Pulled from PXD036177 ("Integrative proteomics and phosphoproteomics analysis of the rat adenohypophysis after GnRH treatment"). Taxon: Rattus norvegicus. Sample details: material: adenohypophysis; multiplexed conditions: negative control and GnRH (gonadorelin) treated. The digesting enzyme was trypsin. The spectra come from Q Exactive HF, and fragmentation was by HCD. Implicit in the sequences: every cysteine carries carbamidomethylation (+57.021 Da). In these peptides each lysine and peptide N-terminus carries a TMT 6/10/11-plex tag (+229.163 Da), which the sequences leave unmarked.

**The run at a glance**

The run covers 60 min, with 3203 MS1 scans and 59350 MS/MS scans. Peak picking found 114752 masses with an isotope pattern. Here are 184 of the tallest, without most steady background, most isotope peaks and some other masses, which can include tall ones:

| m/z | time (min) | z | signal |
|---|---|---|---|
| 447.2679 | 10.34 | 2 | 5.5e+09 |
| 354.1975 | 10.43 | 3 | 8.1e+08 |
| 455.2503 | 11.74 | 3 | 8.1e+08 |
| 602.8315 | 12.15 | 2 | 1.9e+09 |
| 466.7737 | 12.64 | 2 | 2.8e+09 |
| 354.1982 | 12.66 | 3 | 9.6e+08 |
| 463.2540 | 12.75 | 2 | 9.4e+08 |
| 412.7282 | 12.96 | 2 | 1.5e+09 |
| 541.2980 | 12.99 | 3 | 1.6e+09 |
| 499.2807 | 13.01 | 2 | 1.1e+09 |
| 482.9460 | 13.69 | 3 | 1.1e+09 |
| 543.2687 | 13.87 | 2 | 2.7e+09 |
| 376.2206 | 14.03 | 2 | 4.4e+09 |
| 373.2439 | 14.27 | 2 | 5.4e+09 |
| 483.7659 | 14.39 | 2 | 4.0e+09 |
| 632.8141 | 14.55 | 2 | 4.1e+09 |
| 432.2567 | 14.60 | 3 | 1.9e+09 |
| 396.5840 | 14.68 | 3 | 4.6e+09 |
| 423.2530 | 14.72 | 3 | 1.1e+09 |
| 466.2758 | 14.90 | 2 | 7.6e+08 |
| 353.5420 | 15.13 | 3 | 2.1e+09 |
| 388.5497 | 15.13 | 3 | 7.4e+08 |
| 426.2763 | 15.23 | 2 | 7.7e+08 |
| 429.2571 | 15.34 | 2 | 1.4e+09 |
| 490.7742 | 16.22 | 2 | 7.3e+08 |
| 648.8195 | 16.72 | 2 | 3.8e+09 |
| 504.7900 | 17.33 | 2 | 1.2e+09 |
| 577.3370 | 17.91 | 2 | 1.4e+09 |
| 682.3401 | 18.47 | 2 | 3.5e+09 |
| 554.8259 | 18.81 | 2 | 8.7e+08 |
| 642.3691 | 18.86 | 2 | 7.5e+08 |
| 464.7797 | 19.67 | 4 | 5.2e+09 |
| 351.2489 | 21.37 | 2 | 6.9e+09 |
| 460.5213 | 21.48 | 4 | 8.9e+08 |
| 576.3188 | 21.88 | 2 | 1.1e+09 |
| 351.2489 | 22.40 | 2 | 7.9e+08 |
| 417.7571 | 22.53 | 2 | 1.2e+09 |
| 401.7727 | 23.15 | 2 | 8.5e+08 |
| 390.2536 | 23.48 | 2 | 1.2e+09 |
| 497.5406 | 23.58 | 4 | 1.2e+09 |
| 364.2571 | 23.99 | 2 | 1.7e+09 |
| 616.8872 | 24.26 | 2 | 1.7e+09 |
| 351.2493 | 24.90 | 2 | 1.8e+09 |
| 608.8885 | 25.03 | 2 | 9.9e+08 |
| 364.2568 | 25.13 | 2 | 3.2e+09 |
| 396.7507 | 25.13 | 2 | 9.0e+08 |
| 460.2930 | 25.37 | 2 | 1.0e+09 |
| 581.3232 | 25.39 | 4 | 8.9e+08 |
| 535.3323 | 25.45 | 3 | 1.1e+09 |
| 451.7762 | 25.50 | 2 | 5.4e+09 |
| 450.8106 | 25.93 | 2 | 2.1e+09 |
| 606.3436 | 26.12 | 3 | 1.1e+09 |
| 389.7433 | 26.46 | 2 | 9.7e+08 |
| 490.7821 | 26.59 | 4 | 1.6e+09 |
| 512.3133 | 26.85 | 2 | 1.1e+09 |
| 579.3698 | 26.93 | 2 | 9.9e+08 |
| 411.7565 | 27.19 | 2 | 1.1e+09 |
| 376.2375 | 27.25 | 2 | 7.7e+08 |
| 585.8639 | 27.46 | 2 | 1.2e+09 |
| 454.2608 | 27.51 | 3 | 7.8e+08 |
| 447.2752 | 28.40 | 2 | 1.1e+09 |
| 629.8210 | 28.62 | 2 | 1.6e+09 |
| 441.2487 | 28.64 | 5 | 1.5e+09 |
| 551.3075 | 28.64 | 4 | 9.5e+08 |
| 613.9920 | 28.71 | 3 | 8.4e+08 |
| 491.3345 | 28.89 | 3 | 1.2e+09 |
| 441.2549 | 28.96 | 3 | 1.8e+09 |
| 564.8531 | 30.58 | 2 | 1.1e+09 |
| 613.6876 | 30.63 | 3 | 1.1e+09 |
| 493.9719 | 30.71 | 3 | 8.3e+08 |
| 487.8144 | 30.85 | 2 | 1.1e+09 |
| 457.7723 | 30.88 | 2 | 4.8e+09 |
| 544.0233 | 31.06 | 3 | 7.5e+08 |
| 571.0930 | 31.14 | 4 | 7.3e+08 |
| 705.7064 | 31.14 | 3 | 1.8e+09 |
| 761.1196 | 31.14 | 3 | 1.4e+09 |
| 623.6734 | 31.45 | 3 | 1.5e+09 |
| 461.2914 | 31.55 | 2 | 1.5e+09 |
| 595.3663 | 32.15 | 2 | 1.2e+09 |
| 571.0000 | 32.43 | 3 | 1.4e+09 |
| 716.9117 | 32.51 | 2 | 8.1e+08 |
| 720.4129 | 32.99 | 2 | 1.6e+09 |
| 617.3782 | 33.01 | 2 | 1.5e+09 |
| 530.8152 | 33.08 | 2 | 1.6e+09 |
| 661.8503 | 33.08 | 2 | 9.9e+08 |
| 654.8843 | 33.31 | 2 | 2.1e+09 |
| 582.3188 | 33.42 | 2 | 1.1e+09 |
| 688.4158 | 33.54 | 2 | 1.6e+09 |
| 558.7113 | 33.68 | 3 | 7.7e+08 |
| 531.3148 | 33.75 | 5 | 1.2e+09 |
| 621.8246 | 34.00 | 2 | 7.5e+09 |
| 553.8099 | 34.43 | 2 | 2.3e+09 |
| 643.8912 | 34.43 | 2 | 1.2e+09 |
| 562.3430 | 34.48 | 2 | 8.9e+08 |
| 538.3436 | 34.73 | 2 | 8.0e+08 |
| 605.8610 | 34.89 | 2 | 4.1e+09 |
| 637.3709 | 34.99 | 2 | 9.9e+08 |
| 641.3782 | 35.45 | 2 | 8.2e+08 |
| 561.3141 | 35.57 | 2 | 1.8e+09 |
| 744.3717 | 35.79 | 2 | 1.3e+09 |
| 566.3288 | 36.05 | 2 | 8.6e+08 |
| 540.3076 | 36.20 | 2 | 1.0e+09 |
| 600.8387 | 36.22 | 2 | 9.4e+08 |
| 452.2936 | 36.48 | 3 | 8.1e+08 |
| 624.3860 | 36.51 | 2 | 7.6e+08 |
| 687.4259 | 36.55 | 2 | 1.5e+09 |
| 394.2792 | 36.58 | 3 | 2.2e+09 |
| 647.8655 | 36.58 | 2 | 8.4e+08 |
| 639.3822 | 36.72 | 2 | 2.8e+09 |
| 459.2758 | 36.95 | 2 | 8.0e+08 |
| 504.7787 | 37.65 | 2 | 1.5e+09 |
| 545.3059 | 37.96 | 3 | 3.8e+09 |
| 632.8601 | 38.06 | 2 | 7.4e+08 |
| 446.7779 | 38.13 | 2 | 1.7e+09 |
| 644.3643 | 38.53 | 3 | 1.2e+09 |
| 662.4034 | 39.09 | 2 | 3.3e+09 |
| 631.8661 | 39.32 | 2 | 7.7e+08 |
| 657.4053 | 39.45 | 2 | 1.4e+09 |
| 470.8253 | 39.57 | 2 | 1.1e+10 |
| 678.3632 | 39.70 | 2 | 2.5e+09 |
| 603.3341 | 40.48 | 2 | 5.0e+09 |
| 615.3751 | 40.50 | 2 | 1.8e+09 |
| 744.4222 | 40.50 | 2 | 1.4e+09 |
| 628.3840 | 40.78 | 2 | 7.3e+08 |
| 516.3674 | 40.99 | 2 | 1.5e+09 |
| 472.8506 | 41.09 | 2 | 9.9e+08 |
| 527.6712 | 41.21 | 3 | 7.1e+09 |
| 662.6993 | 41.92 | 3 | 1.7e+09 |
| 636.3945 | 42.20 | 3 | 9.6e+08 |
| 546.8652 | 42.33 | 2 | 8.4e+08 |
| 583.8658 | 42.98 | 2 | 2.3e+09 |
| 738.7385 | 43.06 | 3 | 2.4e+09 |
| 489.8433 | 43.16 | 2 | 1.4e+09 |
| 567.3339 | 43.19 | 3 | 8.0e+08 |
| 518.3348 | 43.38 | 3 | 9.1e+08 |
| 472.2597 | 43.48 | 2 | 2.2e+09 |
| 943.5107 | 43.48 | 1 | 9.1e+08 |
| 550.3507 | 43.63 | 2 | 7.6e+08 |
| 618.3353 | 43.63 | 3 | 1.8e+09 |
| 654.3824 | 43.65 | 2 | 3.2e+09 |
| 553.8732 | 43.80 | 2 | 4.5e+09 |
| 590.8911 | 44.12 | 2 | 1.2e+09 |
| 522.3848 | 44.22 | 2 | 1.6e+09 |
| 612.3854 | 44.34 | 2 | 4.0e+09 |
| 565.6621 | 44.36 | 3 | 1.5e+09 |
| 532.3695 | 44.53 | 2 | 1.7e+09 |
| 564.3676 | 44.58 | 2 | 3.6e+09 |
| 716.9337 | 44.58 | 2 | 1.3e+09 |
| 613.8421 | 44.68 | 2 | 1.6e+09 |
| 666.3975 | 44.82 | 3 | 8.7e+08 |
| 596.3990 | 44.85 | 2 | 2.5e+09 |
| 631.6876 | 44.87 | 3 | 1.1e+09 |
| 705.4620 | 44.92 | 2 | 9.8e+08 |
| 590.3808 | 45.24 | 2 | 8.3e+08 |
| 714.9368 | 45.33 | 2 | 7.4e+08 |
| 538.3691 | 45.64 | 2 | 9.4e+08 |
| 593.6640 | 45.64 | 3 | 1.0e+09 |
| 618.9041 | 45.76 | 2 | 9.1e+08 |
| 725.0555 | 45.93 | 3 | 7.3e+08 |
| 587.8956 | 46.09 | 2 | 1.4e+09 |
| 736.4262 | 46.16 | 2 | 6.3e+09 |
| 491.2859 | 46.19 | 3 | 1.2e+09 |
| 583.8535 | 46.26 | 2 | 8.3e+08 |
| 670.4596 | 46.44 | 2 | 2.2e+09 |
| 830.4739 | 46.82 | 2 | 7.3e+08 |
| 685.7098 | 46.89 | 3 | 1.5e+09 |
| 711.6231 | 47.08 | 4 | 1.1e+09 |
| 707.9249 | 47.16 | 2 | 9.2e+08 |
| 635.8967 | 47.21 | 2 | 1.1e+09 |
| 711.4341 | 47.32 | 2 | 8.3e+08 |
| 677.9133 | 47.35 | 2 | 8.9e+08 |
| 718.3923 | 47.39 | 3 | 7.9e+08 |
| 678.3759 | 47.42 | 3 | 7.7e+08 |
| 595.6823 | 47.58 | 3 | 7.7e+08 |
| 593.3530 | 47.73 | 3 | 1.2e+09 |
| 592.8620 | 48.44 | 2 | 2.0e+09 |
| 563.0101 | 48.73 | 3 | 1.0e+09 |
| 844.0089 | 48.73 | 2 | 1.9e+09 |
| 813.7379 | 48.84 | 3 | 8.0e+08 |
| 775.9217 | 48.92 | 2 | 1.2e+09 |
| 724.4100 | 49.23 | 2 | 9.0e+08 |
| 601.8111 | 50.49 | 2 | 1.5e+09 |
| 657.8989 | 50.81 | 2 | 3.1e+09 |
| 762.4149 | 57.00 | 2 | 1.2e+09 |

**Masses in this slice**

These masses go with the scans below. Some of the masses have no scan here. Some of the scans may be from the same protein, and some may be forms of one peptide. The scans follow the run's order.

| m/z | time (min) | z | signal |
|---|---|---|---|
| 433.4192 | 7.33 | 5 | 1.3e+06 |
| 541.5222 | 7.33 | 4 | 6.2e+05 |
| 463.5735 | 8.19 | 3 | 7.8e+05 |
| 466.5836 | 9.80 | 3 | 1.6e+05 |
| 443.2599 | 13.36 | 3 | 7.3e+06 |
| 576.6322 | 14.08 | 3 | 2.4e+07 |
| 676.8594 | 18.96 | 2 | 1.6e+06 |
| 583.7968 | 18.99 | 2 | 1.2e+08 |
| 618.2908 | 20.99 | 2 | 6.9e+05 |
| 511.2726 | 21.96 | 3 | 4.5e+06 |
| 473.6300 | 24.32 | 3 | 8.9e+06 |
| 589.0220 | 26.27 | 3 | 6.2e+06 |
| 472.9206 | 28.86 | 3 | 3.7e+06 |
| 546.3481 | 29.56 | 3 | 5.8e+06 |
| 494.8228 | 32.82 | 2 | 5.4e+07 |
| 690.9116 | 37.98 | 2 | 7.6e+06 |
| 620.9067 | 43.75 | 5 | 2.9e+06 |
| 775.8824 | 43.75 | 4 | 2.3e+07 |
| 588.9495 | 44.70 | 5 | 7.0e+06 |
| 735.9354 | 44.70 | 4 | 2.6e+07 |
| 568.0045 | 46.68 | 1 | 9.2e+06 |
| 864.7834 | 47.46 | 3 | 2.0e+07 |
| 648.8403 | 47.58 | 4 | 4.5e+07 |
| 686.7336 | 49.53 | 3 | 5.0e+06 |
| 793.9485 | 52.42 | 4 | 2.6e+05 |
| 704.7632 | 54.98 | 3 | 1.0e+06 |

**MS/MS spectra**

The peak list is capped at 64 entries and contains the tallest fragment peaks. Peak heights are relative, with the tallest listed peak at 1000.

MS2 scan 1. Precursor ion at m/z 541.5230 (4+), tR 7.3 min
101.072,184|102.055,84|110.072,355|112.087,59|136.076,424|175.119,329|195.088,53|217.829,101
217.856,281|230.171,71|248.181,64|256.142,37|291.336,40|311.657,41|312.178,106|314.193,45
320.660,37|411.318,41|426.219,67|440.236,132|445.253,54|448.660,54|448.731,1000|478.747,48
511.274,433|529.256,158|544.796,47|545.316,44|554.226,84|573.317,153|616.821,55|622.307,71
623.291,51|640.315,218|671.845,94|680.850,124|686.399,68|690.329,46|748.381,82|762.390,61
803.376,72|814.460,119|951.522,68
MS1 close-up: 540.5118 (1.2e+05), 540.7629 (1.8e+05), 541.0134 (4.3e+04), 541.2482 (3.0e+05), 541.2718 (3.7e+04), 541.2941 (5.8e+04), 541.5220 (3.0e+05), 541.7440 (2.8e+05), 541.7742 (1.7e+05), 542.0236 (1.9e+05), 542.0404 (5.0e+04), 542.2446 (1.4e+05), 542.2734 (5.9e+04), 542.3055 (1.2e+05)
Rank 1: SQQLQHHGSQYEAQHR [0.99]
From: Suppressor of tumorigenicity 7 protein (St7, Q2IBD0)
Ions assigned: 101.072 imm. Q, 102.055 imm. E, 110.072 imm. H, 112.087 imm. R-NH3, 136.076 imm. Y, 175.119 y1, 195.088 int(HG), 230.171 intact tag, 256.142 y4(2+), 311.657 y5-H2O(2+), 312.178 y2, 320.660 y5(2+), 440.236 y3, 445.253 b2, 511.274 y4, 544.796 b7(2+), 545.316 a3, 573.317 b3, 616.821 b9(2+), 622.307 y5-H2O, 623.291 y5-NH3, 640.315 y5, 671.845 b10-H2O(2+), 680.850 b10(2+), 686.399 b4, 762.390 b11(2+), 803.376 y6, 814.460 b5, 951.522 b6

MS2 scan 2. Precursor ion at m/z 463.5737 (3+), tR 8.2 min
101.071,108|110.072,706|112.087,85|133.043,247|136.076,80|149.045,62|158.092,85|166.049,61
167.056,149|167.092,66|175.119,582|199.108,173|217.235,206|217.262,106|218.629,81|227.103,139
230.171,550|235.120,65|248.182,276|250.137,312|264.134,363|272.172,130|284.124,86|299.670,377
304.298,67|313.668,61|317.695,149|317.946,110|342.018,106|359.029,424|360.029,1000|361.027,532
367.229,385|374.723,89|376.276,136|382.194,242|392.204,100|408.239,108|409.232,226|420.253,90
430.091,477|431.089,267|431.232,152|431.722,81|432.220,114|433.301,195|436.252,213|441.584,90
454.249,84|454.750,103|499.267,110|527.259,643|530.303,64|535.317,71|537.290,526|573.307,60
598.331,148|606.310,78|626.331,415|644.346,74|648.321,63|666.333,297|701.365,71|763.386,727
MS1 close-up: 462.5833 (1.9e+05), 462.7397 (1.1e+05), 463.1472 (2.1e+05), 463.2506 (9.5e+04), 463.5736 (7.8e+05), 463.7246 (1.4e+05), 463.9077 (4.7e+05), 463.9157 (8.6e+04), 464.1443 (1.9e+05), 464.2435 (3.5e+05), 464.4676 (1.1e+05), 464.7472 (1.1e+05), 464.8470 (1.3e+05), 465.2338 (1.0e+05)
Rank 1: HCVPEGAPHR [0.99]
From: Nidogen-2 (Nid2, B5DFC9)
Ions assigned: 110.072 imm. H, 112.087 imm. R-NH3, 133.043 imm. C(cam), 158.092 y1-NH3, 175.119 y1, 199.108 int(PE-CO), 227.103 int(PE), 230.171 intact tag, 235.120 int(PH), 264.134 b2(2+), 284.124 int(PEG), 313.668 b3(2+), 367.229 b1, 382.194 y7(2+), 392.204 y3-NH3, 409.232 y3, 499.267 a2, 527.259 b2, 537.290 y5, 598.331 a3, 626.331 b3, 648.321 y6-H2O, 666.333 y6, 763.386 y7

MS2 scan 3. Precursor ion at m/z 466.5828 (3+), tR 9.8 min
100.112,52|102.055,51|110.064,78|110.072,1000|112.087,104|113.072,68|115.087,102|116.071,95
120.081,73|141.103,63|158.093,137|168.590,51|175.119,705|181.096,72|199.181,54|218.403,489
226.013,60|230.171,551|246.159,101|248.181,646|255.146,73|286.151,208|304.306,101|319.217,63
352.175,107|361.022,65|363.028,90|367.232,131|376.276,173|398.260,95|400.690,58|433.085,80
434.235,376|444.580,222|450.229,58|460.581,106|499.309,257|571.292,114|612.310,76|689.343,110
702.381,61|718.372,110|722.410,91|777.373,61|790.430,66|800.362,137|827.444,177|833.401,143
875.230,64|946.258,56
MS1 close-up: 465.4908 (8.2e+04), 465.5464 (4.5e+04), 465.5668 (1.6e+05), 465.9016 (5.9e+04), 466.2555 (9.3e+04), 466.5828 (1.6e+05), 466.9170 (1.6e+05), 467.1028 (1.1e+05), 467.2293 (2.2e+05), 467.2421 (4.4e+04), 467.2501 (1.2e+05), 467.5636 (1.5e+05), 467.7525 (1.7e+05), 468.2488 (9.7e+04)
Rank 1: PATVGGDHSTAR [0.99]
From: Nidogen-2 (Nid2, B5DFC9)
Ions assigned: 110.072 imm. H, 112.087 imm. R-NH3, 158.093 y1-NH3, 175.119 y1, 230.171 intact tag, 246.159 y2, 286.151 y5(2+), 398.260 b2, 400.690 y8(2+), 434.235 y4, 450.229 y9(2+), 460.581 precursor-H2O(3+), 499.309 b3, 571.292 y5, 612.310 b11(2+), 800.362 y8, 827.444 b7

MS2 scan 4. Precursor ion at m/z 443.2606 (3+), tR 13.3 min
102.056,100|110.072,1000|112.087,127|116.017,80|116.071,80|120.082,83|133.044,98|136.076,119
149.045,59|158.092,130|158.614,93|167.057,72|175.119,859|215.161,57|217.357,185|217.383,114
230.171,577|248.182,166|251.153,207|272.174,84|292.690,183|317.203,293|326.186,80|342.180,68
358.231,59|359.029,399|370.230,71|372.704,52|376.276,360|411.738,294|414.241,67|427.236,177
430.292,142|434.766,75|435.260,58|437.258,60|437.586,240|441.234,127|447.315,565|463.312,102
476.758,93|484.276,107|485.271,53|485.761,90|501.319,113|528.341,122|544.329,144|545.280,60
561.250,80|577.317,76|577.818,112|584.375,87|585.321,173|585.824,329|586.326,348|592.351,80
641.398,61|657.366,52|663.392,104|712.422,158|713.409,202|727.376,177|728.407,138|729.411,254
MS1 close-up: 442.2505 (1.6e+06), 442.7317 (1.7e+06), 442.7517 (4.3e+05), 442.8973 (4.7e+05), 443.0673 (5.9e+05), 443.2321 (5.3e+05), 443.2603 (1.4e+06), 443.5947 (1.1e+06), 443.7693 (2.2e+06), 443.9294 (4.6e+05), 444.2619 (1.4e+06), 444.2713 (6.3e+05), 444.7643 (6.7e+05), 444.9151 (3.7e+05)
Rank 1: RDWGHAK [0.95]
From: GDP-mannose 4,6 dehydratase (Gmds, F7FFK9)
Ions assigned: 110.072 imm. H, 112.087 imm. R-NH3, 230.171 intact tag, 251.153 b2(2+), 292.690 y3(2+), 372.704 b4(2+), 376.276 y1, 414.241 y5(2+), 437.258 precursor-H2O(3+), 437.586 precursor-NH3(3+), 441.234 b5(2+), 447.315 y2, 476.758 b6(2+), 484.276 b2-NH3, 584.375 y3, 641.398 y4, 727.376 b4-NH3

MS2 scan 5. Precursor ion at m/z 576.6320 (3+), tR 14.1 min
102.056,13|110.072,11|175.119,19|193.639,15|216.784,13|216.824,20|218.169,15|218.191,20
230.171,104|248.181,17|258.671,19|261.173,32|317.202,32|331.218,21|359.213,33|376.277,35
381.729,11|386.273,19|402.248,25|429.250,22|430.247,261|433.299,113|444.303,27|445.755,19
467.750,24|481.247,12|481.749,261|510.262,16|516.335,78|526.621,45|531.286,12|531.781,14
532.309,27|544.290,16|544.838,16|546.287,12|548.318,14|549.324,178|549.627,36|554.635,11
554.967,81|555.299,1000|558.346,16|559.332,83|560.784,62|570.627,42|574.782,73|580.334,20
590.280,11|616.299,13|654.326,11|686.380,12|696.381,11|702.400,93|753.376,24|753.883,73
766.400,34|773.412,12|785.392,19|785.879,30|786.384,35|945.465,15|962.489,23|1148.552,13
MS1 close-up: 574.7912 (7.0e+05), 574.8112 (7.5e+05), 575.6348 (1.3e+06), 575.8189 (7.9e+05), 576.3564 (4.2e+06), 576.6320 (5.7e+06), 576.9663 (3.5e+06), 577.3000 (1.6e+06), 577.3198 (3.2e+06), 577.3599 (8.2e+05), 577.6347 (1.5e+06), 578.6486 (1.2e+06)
Rank 1: RYPGSGDGEM[+15.9949]GK [0.99]
From: GDP-mannose 4,6 dehydratase (Gmds, F7FFK9)
Ions assigned: 102.056 imm. E, 193.639 b1(2+), 230.171 intact tag, 376.277 y1, 386.273 b1, 433.299 y2, 481.749 b7(2+), 510.262 b8(2+), 516.335 y3-CH4SO, 532.309 b2-NH3, 555.299 precursor-CH4SO(3+), 570.627 precursor-H2O(3+), 574.782 b9(2+), 580.334 y3, 590.280 y10(2+), 686.380 b4-NH3, 702.400 y5-CH4SO, 766.400 y5, 773.412 b5-NH3, 945.465 b7-NH3, 962.489 b7, 1148.552 b9

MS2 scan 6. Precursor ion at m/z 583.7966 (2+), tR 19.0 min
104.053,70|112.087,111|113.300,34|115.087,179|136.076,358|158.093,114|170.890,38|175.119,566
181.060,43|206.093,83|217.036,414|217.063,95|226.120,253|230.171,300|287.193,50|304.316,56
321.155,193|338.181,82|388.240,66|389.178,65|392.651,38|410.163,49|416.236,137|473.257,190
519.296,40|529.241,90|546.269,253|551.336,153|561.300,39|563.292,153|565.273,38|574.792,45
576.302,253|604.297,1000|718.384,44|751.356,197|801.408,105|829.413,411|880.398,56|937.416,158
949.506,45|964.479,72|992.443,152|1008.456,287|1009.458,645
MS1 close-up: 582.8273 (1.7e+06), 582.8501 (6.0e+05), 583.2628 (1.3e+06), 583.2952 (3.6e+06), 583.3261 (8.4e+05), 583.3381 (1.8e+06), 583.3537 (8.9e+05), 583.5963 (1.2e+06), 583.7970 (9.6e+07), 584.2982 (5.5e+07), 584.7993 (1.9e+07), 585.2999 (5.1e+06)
Rank 1: GEGMPQYR [0.99]
From: DnaJ homolog subfamily A member 2 (Dnaja2, O35824)
Ions assigned: 104.053 imm. M, 112.087 imm. R-NH3, 136.076 imm. Y, 158.093 y1-NH3, 175.119 y1, 226.120 int(PQ), 230.171 intact tag, 287.193 b1, 321.155 y2-NH3, 338.181 y2, 388.240 a2, 416.236 b2, 473.257 b3, 546.269 y4-NH3, 563.292 y4, 574.792 precursor-H2O(2+), 576.302 a4, 604.297 b4, 751.356 y6, 829.413 b6, 880.398 y7

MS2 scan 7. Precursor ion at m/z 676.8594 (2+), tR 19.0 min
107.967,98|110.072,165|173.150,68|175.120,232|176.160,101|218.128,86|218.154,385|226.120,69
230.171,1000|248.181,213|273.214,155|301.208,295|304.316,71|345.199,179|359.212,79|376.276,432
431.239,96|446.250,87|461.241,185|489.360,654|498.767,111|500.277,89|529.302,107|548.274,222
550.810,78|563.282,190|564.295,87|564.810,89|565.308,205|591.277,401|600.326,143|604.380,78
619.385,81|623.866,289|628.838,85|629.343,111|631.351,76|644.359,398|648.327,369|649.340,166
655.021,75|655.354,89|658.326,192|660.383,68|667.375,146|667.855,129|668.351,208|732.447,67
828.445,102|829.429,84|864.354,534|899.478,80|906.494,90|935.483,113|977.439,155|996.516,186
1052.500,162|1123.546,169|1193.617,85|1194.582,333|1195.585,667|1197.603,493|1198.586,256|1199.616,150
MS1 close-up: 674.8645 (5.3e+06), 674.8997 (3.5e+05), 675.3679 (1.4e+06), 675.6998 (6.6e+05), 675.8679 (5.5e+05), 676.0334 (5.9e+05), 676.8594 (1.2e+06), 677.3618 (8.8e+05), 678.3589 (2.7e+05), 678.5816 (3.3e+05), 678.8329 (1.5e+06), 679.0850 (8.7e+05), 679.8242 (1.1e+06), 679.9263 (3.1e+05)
Rank 1: ACCQDIK [0.99]
From: pre-rRNA 2'-O-ribose RNA methyltransferase FTSJ3 (Ftsj3, Q5RJT2)
Ions assigned: 230.171 intact tag, 273.214 a1, 301.208 b1, 376.276 y1, 461.241 b2, 489.360 y2, 604.380 y3, 667.855 precursor-H2O(2+), 668.351 precursor-NH3(2+), 732.447 y4, 864.354 b5, 977.439 b6, 1052.500 y6

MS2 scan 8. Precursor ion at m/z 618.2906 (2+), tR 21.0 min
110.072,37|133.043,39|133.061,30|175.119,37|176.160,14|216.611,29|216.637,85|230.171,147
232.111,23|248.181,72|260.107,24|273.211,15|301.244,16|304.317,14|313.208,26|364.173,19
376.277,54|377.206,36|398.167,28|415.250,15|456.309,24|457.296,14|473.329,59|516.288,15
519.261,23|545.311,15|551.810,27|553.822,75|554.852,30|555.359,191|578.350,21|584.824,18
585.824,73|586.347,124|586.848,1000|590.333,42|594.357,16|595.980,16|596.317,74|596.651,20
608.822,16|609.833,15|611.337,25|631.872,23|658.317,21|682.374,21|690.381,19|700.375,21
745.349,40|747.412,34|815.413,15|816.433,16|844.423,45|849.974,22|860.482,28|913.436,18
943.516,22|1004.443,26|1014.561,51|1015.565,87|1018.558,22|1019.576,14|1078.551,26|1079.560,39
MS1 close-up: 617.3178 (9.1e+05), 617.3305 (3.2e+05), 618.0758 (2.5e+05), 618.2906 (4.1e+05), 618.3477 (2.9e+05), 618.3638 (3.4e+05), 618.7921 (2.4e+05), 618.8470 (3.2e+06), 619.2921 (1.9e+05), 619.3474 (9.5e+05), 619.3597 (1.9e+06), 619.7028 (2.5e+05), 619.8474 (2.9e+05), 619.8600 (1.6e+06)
Rank 1: CGPNSVCVN [0.65]
From: Nidogen-2 (Nid2, B5DFC9), if the peptide is right
Ions assigned: 133.043 imm. C(cam), 133.061 y1, 230.171 intact tag, 516.288 a3, 658.317 b4, 745.349 b5, 844.423 b6, 1004.443 b7

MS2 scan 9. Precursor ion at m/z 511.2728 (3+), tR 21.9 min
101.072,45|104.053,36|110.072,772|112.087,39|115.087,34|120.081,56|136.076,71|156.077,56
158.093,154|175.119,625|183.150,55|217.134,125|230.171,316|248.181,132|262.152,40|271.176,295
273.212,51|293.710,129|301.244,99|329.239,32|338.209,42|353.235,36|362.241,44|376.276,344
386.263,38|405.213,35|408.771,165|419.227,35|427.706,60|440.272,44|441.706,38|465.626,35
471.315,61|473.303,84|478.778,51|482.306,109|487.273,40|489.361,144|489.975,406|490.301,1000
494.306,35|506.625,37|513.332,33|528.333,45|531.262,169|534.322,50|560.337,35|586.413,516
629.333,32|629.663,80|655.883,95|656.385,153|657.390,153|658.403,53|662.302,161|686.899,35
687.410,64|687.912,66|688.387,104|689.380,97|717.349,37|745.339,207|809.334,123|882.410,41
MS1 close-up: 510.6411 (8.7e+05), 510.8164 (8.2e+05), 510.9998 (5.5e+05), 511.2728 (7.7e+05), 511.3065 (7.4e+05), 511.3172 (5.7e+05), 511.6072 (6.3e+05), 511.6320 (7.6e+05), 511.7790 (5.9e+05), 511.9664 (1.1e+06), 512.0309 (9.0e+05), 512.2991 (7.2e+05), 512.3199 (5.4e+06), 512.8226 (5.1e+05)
Rank 1: GEDMM[+15.9949]HPLK [0.98]
From: DnaJ homolog subfamily A member 2 (Dnaja2, O35824)
Ions assigned: 104.053 imm. M, 110.072 imm. H, 230.171 intact tag, 293.710 y3(2+), 362.241 y4(2+), 376.276 y1, 489.361 y2, 531.262 b3, 586.413 y3, 662.302 b4, 745.339 b5-CH4SO, 809.334 b5

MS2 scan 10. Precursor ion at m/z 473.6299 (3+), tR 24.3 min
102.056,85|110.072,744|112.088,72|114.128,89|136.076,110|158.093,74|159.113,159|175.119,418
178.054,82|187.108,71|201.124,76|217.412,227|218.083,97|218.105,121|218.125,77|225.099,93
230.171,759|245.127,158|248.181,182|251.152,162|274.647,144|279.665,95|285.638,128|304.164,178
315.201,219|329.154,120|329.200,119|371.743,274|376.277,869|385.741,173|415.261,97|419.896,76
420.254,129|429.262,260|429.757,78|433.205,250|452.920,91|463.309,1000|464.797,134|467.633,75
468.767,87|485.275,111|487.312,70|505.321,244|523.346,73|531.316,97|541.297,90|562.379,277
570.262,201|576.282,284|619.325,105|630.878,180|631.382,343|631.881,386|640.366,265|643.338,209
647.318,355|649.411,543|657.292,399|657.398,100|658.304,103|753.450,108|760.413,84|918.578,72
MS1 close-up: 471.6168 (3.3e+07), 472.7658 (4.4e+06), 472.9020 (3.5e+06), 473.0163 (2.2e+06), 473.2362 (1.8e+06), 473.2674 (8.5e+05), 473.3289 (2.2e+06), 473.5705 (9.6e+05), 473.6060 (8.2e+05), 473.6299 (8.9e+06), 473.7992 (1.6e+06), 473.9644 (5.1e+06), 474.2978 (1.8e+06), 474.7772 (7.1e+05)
Rank 1: RDGVISVSK [0.99]
From: Nidogen-2 (Nid2, B5DFC9)
Ions assigned: 112.088 imm. R-NH3, 230.171 intact tag, 251.152 b2(2+), 279.665 b3(2+), 329.200 b4(2+), 376.277 y1, 385.741 b5(2+), 420.254 b6-H2O(2+), 429.262 b6(2+), 463.309 y2, 467.633 precursor-H2O(3+), 541.297 b3-NH3, 562.379 y3, 640.366 b4-NH3, 649.411 y4, 657.398 b4, 753.450 b5-NH3, 918.578 y7

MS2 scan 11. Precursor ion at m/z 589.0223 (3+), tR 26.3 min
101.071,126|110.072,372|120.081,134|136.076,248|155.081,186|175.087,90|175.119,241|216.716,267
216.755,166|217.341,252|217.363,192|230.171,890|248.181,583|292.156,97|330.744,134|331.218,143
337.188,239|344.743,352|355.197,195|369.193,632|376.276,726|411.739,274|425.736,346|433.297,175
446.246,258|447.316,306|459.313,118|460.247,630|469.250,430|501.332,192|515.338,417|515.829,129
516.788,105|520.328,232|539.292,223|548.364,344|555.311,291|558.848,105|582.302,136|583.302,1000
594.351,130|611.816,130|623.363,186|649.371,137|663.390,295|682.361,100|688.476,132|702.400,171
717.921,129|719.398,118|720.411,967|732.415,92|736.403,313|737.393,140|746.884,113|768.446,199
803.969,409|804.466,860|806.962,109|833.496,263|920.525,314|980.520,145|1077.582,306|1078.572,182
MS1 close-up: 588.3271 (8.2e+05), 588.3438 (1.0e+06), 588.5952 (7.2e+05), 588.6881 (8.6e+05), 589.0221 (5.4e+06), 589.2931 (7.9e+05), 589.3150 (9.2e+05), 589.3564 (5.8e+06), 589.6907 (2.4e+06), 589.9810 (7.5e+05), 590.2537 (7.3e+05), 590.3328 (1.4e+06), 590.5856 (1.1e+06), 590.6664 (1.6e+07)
Rank 1: TKPPFSESGK [0.99]
From: Telomerase protein component 1 (Tep1, O08653)
Ions assigned: 120.081 imm. F, 230.171 intact tag, 331.218 b1, 344.743 b2(2+), 376.276 y1, 433.297 y2, 520.328 y3, 539.292 y8(2+), 558.848 b6(2+), 623.363 b7(2+), 649.371 y4, 688.476 b2, 717.921 y9(2+), 736.403 y5, 980.520 y7, 1077.582 y8

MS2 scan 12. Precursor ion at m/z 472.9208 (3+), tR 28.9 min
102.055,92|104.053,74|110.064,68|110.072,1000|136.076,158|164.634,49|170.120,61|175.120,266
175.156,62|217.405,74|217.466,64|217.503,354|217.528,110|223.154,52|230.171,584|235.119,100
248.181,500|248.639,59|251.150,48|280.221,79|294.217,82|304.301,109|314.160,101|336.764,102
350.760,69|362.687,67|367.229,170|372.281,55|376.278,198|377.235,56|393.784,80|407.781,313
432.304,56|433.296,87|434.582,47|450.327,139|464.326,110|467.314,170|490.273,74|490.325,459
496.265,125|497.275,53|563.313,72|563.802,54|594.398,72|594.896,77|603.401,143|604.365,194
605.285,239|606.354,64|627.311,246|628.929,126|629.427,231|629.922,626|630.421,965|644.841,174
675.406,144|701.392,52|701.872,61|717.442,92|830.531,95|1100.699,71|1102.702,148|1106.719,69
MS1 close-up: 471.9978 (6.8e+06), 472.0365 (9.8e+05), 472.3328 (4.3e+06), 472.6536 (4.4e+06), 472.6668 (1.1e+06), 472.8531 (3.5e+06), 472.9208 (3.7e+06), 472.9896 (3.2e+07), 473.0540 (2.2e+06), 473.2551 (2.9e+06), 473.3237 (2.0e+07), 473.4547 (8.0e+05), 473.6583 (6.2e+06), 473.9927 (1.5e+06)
Rank 1: FLNAHDSLDR [0.60]
From: Telomerase protein component 1 (Tep1, O08653), if the peptide is right
Ions assigned: 110.072 imm. H, 175.120 y1, 230.171 intact tag, 377.235 b1, 490.325 b2, 604.365 b3, 605.285 y5, 675.406 b4

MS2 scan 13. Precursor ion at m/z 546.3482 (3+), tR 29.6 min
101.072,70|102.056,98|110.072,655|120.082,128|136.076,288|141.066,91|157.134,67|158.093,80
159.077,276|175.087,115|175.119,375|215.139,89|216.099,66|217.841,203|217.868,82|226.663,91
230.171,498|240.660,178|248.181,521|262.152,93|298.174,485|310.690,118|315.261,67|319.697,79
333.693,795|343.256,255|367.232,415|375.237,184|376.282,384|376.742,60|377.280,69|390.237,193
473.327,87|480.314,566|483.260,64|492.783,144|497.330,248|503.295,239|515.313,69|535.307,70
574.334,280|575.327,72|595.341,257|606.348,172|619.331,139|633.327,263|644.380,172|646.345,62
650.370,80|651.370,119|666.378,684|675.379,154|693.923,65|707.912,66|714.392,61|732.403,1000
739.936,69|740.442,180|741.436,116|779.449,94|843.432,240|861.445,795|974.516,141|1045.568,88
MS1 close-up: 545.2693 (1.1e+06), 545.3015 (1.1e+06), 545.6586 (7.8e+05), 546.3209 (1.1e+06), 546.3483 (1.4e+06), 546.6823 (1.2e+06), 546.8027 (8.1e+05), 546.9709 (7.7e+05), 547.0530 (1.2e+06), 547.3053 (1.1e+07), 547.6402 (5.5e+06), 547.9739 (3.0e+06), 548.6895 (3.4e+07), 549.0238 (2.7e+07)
Rank 1: HLDARQIVVK [0.80]
From: DnaJ homolog subfamily A member 2 (Dnaja2, O35824), if the peptide is right
Ions assigned: 101.072 imm. Q, 110.072 imm. H, 230.171 intact tag, 240.660 b2(2+), 298.174 b3(2+), 333.693 b4(2+), 367.232 b1, 376.282 y1, 480.314 b2, 595.341 b3, 666.378 b4

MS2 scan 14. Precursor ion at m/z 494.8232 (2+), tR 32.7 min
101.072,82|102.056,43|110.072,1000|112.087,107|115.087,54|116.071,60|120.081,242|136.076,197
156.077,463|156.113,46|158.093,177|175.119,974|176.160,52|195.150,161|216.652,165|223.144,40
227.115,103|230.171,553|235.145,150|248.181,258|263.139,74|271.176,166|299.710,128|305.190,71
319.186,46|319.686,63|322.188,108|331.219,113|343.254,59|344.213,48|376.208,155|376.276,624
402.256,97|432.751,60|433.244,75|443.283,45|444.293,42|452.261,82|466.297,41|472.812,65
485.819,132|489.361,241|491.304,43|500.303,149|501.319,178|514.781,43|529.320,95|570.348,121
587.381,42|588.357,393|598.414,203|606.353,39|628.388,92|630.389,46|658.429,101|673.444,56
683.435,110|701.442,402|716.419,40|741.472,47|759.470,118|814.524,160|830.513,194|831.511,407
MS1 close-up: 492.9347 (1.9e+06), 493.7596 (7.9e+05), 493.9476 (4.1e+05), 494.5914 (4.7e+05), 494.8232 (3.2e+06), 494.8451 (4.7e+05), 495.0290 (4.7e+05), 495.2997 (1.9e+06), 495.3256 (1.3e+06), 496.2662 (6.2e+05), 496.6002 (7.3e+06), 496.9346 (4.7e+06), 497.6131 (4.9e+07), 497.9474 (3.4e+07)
Rank 1: TAVSLLR [0.99]
From: Plakophilin-2 (Pkp2, F1M7L9)
Ions assigned: 112.087 imm. R-NH3, 158.093 y1-NH3, 175.119 y1, 230.171 intact tag, 271.176 y2-NH3, 331.219 b1, 402.256 b2, 485.819 precursor-H2O(2+), 570.348 b4-H2O, 588.357 b4, 658.429 y6, 673.444 a5, 683.435 b5-H2O, 701.442 b5, 814.524 b6

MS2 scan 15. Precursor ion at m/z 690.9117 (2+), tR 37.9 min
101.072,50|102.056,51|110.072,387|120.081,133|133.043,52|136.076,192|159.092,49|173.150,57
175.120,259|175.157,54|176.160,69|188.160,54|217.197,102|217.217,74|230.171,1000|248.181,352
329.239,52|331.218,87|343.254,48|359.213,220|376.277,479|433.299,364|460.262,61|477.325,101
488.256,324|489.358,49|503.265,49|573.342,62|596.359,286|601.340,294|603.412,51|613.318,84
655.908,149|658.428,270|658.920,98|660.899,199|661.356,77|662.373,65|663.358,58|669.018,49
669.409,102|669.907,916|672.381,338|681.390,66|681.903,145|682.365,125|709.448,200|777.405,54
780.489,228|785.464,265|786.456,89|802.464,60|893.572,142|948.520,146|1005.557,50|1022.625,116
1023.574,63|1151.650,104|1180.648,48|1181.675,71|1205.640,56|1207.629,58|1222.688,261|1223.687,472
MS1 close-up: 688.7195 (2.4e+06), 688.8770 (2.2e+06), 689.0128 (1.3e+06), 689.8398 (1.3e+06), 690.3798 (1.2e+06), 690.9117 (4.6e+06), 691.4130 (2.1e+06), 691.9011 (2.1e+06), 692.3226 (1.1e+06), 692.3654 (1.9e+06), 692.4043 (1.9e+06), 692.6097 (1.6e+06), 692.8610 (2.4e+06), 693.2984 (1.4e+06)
Rank 1: EELALYGK [0.99]
From: Telomerase protein component 1 (Tep1, O08653)
Ions assigned: 102.056 imm. E, 136.076 imm. Y, 230.171 intact tag, 331.218 a1, 359.213 b1, 376.277 y1, 433.299 y2, 460.262 a2, 488.256 b2, 573.342 a3, 596.359 y3, 601.340 b3, 672.381 b4, 681.903 precursor-H2O(2+), 709.448 y4, 780.489 y5, 785.464 b5, 893.572 y6, 948.520 b6, 1005.557 b7, 1022.625 y7

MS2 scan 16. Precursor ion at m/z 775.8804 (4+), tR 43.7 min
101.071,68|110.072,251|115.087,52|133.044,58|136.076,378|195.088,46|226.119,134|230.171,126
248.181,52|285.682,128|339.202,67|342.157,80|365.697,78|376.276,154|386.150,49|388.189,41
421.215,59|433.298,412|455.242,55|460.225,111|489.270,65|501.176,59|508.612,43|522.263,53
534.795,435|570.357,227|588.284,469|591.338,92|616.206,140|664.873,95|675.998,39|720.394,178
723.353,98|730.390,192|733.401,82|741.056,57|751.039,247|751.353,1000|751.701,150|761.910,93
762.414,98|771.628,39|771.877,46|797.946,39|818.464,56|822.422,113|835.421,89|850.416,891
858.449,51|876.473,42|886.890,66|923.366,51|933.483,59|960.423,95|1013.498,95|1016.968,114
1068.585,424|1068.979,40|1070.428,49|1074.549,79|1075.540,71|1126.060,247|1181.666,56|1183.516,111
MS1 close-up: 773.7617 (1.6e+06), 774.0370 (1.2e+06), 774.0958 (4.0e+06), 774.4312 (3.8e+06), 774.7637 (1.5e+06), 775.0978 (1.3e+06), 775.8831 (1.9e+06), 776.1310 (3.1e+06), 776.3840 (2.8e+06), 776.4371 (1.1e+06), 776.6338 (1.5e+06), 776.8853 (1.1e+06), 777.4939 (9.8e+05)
Rank 1: DDQYVPQCDDLGHFIPLQCHGK [0.99]
From: Nidogen-2 (Nid2, B5DFC9)
Ions assigned: 101.071 imm. Q, 110.072 imm. H, 133.044 imm. C(cam), 136.076 imm. Y, 195.088 int(GH), 226.119 int(PQ), 230.171 intact tag, 285.682 y3(2+), 339.202 int(PLQ), 342.157 int(GHF), 365.697 y4(2+), 376.276 y1, 386.150 int(PQC), 421.215 y5-NH3(2+), 433.298 y2, 455.242 int(LGHF), 460.225 b2, 489.270 y10(3+), 501.176 int(PQCD), 534.795 y7(2+), 570.357 y3, 588.284 b3, 591.338 y8(2+), 616.206 int(PQCDD), 664.873 y9(2+), 675.998 y15(3+), 723.353 a4, 730.390 y4, 733.401 y10(2+), 751.039 y17(3+), 751.353 b4, 761.910 y11(2+), 762.414 y11(2+) iso1, 771.628 precursor-NH3(4+), 771.877 precursor-NH3(4+) iso1, 818.464 y12(2+), 822.422 a5, 850.416 b5, 858.449 y5, 886.890 b13(2+), 933.483 y14(2+), 960.423 b14(2+), 1013.498 y15(2+), 1016.968 b15(2+), 1068.585 y7, 1075.540 b7, 1126.060 y17(2+), 1181.666 y8

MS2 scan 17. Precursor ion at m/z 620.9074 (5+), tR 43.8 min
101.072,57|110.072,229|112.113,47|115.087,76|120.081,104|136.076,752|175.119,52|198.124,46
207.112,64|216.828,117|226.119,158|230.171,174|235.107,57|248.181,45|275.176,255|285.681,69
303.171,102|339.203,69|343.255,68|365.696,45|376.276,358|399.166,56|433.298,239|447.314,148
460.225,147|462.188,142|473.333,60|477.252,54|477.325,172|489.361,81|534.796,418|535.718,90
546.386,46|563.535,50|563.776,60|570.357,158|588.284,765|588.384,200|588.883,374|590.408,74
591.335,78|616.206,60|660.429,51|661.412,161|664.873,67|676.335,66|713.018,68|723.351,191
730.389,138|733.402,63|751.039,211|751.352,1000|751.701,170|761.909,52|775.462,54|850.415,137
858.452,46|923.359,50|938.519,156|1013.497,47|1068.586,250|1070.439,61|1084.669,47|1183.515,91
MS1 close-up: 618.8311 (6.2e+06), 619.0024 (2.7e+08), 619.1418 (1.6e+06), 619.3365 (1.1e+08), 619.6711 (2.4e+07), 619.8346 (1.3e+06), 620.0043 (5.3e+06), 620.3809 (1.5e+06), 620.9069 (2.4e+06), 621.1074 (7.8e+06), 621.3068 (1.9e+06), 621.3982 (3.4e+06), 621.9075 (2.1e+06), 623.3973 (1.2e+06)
The same neutral mass as scan 16, in a different charge state and at about the same time. The peaks in common include that scan's y7, y7(2+), y8(2+), y9(2+), y10(2+), y11(2+), y15(2+) and y17(3+).
Rank 1: DDQYVPQCDDLGHFIPLQCHGK [0.99]
From: Nidogen-2 (Nid2, B5DFC9)
Ions assigned: 101.072 imm. Q, 110.072 imm. H, 120.081 imm. F, 136.076 imm. Y, 198.124 int(PQ-CO), 226.119 int(PQ), 230.171 intact tag, 285.681 y3(2+), 339.203 int(PLQ), 365.696 y4(2+), 376.276 y1, 433.298 y2, 460.225 b2, 534.796 y7(2+), 570.357 y3, 588.284 b3, 591.335 y8(2+), 616.206 int(PQCDD), 664.873 y9(2+), 723.351 a4, 730.389 y4, 733.402 y10(2+), 751.039 y17(3+), 751.352 b4, 761.909 y11(2+), 850.415 b5, 858.452 y5, 1013.497 y15(2+), 1068.586 y7

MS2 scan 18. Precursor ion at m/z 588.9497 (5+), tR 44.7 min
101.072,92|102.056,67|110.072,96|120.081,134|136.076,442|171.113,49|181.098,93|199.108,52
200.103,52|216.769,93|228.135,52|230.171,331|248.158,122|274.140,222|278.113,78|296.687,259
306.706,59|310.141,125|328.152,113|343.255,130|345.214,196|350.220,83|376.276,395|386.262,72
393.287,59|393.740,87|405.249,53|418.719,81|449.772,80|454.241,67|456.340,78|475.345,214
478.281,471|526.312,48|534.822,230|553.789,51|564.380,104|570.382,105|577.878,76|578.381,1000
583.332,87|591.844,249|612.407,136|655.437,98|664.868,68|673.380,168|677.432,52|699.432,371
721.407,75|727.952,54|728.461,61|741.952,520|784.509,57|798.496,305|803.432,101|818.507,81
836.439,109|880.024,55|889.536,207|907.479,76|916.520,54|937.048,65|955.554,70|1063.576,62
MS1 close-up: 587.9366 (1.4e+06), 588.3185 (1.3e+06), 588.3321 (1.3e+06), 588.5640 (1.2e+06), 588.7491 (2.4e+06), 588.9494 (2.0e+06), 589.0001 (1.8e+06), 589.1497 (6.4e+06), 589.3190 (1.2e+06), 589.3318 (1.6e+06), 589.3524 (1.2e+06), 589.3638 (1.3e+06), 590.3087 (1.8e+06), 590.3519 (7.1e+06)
Rank 1: IINEVKPTEIYNLGAQSHVK [0.99]
From: GDP-mannose 4,6 dehydratase (Gmds, F7FFK9)
Ions assigned: 101.072 imm. Q, 102.056 imm. E, 110.072 imm. H, 136.076 imm. Y, 171.113 int(LG), 181.098 int(PT-H2O), 199.108 int(PT), 200.103 int(AQ), 228.135 int(IN), 230.171 intact tag, 278.113 int(YN), 306.706 y3(2+), 310.141 int(PTE-H2O), 328.152 int(PTE), 343.255 b1, 350.220 y4(2+), 376.276 y1, 405.249 y5-H2O(2+), 449.772 y6(2+), 456.340 b2, 475.345 y2, 478.281 y7(2+), 526.312 y8-NH3(2+), 534.822 y8(2+), 570.382 b3, 578.381 b6(2+), 583.332 y9-NH3(2+), 591.844 y9(2+), 612.407 y3, 655.437 int(VKPT), 664.868 y10-NH3(2+), 673.380 y10(2+), 677.432 b8(2+), 699.432 b4, 721.407 y11-NH3(2+), 741.952 b9(2+), 798.496 b5, 880.024 b11(2+), 937.048 b12(2+), 955.554 y7

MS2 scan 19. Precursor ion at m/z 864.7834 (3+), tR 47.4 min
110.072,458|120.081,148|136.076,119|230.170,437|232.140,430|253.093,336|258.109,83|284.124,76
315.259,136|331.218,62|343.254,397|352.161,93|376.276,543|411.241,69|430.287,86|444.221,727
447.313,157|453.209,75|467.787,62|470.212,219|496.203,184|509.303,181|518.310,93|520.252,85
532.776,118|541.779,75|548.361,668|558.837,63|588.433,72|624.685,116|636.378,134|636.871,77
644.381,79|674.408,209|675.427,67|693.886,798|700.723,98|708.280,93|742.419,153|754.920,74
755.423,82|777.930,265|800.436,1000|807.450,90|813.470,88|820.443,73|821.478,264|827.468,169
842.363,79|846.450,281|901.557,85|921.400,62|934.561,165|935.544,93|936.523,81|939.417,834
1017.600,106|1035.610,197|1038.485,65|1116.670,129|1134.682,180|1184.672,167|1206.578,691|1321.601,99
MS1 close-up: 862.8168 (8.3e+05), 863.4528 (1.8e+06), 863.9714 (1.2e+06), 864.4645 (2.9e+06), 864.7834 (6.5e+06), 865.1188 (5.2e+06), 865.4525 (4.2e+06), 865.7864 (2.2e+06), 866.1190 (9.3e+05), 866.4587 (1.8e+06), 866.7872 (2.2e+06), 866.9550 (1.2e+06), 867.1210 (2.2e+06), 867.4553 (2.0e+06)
Rank 1: IPAYFITVHDPAVPPGEDPDGR [0.99]
From: Valine--tRNA ligase (Vars1, Q04462)
Ions assigned: 110.072 imm. H, 120.081 imm. F, 136.076 imm. Y, 230.170 intact tag, 232.140 y2, 253.093 int(HD), 284.124 int(DPA), 315.259 a1, 343.254 b1, 352.161 int(VHD), 444.221 y4, 453.209 int(TVHD), 470.212 y9(2+), 496.203 int(PPGED), 636.378 b9(2+), 674.408 b4, 693.886 b10(2+), 777.930 b12(2+), 821.478 b5, 827.468 b13(2+), 842.363 y8, 921.400 y9-H2O, 934.561 b6, 939.417 y9, 1017.600 b7-H2O, 1035.610 b7, 1038.485 y10, 1116.670 b8-H2O, 1134.682 b8, 1206.578 y12, 1321.601 y13
Probably mixed in: AIETYQEAASLPDAPTDLVK, 3+, precursor 864.14. Ions: 376.276 y1, 588.433 y3, 644.381 b4, 807.450 b5, 901.557 y6, 1184.672 y9

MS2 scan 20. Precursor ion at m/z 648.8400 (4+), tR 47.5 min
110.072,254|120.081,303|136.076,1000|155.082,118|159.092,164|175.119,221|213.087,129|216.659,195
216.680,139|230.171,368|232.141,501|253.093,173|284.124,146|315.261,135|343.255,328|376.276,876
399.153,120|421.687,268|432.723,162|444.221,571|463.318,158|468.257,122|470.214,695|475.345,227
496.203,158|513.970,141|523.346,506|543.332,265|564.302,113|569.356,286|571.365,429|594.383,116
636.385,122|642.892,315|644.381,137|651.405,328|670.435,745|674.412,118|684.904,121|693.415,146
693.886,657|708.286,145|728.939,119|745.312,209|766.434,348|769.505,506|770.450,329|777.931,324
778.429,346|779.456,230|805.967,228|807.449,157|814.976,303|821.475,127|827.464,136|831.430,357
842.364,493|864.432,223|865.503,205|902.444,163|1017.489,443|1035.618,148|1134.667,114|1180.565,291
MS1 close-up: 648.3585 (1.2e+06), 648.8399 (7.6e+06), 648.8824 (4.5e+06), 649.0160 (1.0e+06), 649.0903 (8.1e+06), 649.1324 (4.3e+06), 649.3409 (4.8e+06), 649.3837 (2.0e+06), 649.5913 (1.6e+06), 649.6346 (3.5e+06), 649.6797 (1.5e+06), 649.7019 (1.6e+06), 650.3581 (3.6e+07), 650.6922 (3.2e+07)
Same neutral mass as scan 19, in a different charge state and at about the same time. Shared peaks include that scan's b8, b10(2+), b12(2+), b13(2+), y2, y4, y8 and y9(2+).
Rank 1: IPAYFITVHDPAVPPGEDPDGR [0.99]
From: Valine--tRNA ligase (Vars1, Q04462)
Ions assigned: 110.072 imm. H, 120.081 imm. F, 136.076 imm. Y, 175.119 y1, 230.171 intact tag, 232.141 y2, 284.124 int(DPA), 315.261 a1, 343.255 b1, 399.153 int(PGED), 421.687 y8(2+), 444.221 y4, 470.214 y9(2+), 496.203 int(PPGED), 674.412 b4, 693.886 b10(2+), 745.312 y7, 777.931 b12(2+), 778.429 b12(2+) iso1, 821.475 b5, 827.464 b13(2+), 842.364 y8, 1035.618 b7, 1134.667 b8

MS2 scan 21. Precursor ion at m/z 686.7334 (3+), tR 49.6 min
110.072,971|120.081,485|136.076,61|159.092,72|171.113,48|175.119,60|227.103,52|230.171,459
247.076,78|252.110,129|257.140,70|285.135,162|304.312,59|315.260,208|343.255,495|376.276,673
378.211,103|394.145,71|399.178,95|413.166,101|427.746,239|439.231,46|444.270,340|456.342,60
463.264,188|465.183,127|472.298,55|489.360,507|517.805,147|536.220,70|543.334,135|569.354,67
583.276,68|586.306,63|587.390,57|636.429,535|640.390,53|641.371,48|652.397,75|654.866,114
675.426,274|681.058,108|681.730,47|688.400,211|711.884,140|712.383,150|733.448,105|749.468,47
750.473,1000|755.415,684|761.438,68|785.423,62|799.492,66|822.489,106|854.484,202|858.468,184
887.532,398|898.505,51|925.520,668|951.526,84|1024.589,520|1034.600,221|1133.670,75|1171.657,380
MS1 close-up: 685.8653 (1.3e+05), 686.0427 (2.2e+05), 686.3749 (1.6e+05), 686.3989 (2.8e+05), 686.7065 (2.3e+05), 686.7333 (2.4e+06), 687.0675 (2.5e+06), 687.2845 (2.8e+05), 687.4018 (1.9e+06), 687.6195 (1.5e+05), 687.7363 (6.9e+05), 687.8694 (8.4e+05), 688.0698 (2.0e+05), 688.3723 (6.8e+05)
Rank 1: LPEADVAVFHNFLK [0.99]
From: Telomerase protein component 1 (Tep1, O08653)
Ions assigned: 110.072 imm. H, 120.081 imm. F, 171.113 int(VA), 227.103 int(PE), 230.171 intact tag, 252.110 int(HN), 257.140 int(FH-CO), 285.135 int(FH), 315.260 a1, 343.255 b1, 376.276 y1, 399.178 int(FHN), 413.166 int(PEAD), 444.270 y5(2+), 489.360 y2, 517.805 y6(2+), 569.354 b3, 583.276 int(PEADVA), 636.429 y3, 640.390 b4, 652.397 y9(2+), 654.866 b10(2+), 681.058 precursor-NH3(3+), 711.884 b11(2+), 712.383 b11(2+) iso1, 733.448 y4-NH3, 750.473 y4, 755.415 b5, 785.423 b12(2+), 854.484 b6, 858.468 y13(2+), 887.532 y5, 925.520 b7, 1024.589 b8, 1034.600 y6, 1133.670 y7, 1171.657 b9

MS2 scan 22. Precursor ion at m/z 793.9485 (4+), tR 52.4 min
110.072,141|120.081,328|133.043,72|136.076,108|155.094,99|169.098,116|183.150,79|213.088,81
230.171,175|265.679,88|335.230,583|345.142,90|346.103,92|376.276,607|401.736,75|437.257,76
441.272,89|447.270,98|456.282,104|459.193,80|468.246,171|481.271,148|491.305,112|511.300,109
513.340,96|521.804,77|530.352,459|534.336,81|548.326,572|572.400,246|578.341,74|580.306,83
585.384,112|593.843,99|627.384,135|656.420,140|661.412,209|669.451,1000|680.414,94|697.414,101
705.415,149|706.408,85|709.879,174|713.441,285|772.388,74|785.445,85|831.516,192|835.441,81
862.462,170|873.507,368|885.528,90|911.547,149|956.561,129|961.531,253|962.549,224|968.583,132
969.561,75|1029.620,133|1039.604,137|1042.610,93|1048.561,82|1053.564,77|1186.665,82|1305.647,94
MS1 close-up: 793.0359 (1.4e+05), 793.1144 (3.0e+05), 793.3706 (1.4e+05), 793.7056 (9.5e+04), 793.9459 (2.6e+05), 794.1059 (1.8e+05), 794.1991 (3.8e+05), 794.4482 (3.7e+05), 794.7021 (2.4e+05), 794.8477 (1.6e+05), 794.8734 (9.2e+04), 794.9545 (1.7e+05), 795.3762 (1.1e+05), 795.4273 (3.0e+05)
Rank 1: LLEAGPTQFSTPLPSFTTVASEPPVK [0.90]
From: Bromodomain containing 8 (Brd8, A0A8I6ATL0)
Ions assigned: 120.081 imm. F, 230.171 intact tag, 335.230 y4(2+), 376.276 y1, 572.400 y3, 585.384 b3, 656.420 b4, 669.451 y4, 713.441 b5, 885.528 y6, 911.547 b7, 956.561 y7, 1039.604 b8, 1186.665 b9

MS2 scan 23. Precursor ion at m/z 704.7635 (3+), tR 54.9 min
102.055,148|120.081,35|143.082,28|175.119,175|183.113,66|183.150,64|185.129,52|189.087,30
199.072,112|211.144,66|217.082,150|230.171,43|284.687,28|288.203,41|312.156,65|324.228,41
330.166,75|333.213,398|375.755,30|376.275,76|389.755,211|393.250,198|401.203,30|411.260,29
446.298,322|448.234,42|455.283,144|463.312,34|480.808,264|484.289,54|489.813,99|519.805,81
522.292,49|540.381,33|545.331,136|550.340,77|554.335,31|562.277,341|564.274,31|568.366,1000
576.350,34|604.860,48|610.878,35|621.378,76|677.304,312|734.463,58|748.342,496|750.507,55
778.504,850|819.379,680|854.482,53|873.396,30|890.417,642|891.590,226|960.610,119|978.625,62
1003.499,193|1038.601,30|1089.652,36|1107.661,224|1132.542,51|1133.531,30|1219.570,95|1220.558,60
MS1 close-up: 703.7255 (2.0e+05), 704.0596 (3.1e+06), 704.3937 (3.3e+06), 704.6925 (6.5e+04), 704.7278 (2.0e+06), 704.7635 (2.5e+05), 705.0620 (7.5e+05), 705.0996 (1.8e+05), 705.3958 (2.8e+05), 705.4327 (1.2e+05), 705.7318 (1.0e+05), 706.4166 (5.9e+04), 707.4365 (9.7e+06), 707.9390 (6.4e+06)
Rank 1: ILDPEGLALGAVIASSK [0.90]
From: pre-rRNA 2'-O-ribose RNA methyltransferase FTSJ3 (Ftsj3, Q5RJT2)
Ions assigned: 102.055 imm. E, 230.171 intact tag, 376.275 y1, 463.312 y2, 550.340 y3, 621.378 y4, 734.463 y5, 854.482 b6, 1038.601 b8

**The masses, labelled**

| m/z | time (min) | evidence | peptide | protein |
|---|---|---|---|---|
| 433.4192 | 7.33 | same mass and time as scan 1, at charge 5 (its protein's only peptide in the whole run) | SQQLQHHGSQYEAQHR | St7 (rests on one peptide) |
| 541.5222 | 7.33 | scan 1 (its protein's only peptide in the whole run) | SQQLQHHGSQYEAQHR | St7 (rests on one peptide) |
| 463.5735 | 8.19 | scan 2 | HCVPEGAPHR | Nid2 |
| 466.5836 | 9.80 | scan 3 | PATVGGDHSTAR | Nid2 |
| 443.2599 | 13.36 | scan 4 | RDWGHAK | Gmds |
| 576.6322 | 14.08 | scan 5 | RYPGSGDGEM[+15.9949]GK | Gmds |
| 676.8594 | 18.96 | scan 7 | ACCQDIK | Ftsj3 |
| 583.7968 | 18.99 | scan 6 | GEGMPQYR | Dnaja2 |
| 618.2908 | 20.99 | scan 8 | CGPNSVCVN (uncertain) | Nid2, if the peptide is right |
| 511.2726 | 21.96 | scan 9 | GEDMM[+15.9949]HPLK | Dnaja2 |
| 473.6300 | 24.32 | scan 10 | RDGVISVSK | Nid2 |
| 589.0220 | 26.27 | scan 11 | TKPPFSESGK | Tep1 |
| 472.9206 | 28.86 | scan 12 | FLNAHDSLDR (uncertain) | Tep1, if the peptide is right |
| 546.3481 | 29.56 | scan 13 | HLDARQIVVK (uncertain) | Dnaja2, if the peptide is right |
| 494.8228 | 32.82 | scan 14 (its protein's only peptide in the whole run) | TAVSLLR | Pkp2 (rests on one peptide) |
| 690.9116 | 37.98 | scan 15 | EELALYGK | Tep1 |
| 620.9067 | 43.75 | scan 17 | DDQYVPQCDDLGHFIPLQCHGK | Nid2 |
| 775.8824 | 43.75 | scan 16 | DDQYVPQCDDLGHFIPLQCHGK | Nid2 |
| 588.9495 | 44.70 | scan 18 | IINEVKPTEIYNLGAQSHVK | Gmds |
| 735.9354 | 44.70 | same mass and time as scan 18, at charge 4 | IINEVKPTEIYNLGAQSHVK | Gmds |
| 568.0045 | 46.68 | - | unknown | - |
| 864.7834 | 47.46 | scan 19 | IPAYFITVHDPAVPPGEDPDGR | Vars1 |
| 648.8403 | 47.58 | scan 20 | IPAYFITVHDPAVPPGEDPDGR | Vars1 |
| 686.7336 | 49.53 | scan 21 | LPEADVAVFHNFLK | Tep1 |
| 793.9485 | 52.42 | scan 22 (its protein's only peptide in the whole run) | LLEAGPTQFSTPLPSFTTVASEPPVK | Brd8 (rests on one peptide) |
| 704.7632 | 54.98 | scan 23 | ILDPEGLALGAVIASSK | Ftsj3 |

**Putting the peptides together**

- Scans 2, 3, 10, 16 and 17: 4 peptides of Nidogen-2 (Nid2, B5DFC9). These scans cover residues 282-293, 538-547, 1057-1078 and 1356-1364 of its 1396 residues. Scan 8 may belong here too.
- Scans 4, 5 and 18: 3 peptides of GDP-mannose 4,6 dehydratase (Gmds, F7FFK9). These scans cover residues 10-21, 96-115 and 247-253 of its 372 residues.
- Scans 6 and 9: 2 peptides of DnaJ homolog subfamily A member 2 (Dnaja2, O35824). These scans cover residues 113-121 and 314-321 of its 412 residues. Scan 13 may belong here too.
- Scans 7 and 23: 2 peptides of pre-rRNA 2'-O-ribose RNA methyltransferase FTSJ3 (Ftsj3, Q5RJT2). These scans cover residues 292-298 and 645-661 of its 829 residues.
- Scans 11, 15 and 21: 3 peptides of Telomerase protein component 1 (Tep1, O08653). These scans cover residues 408-417, 1345-1352 and 1611-1624 of its 2629 residues. Scan 12 may belong here too.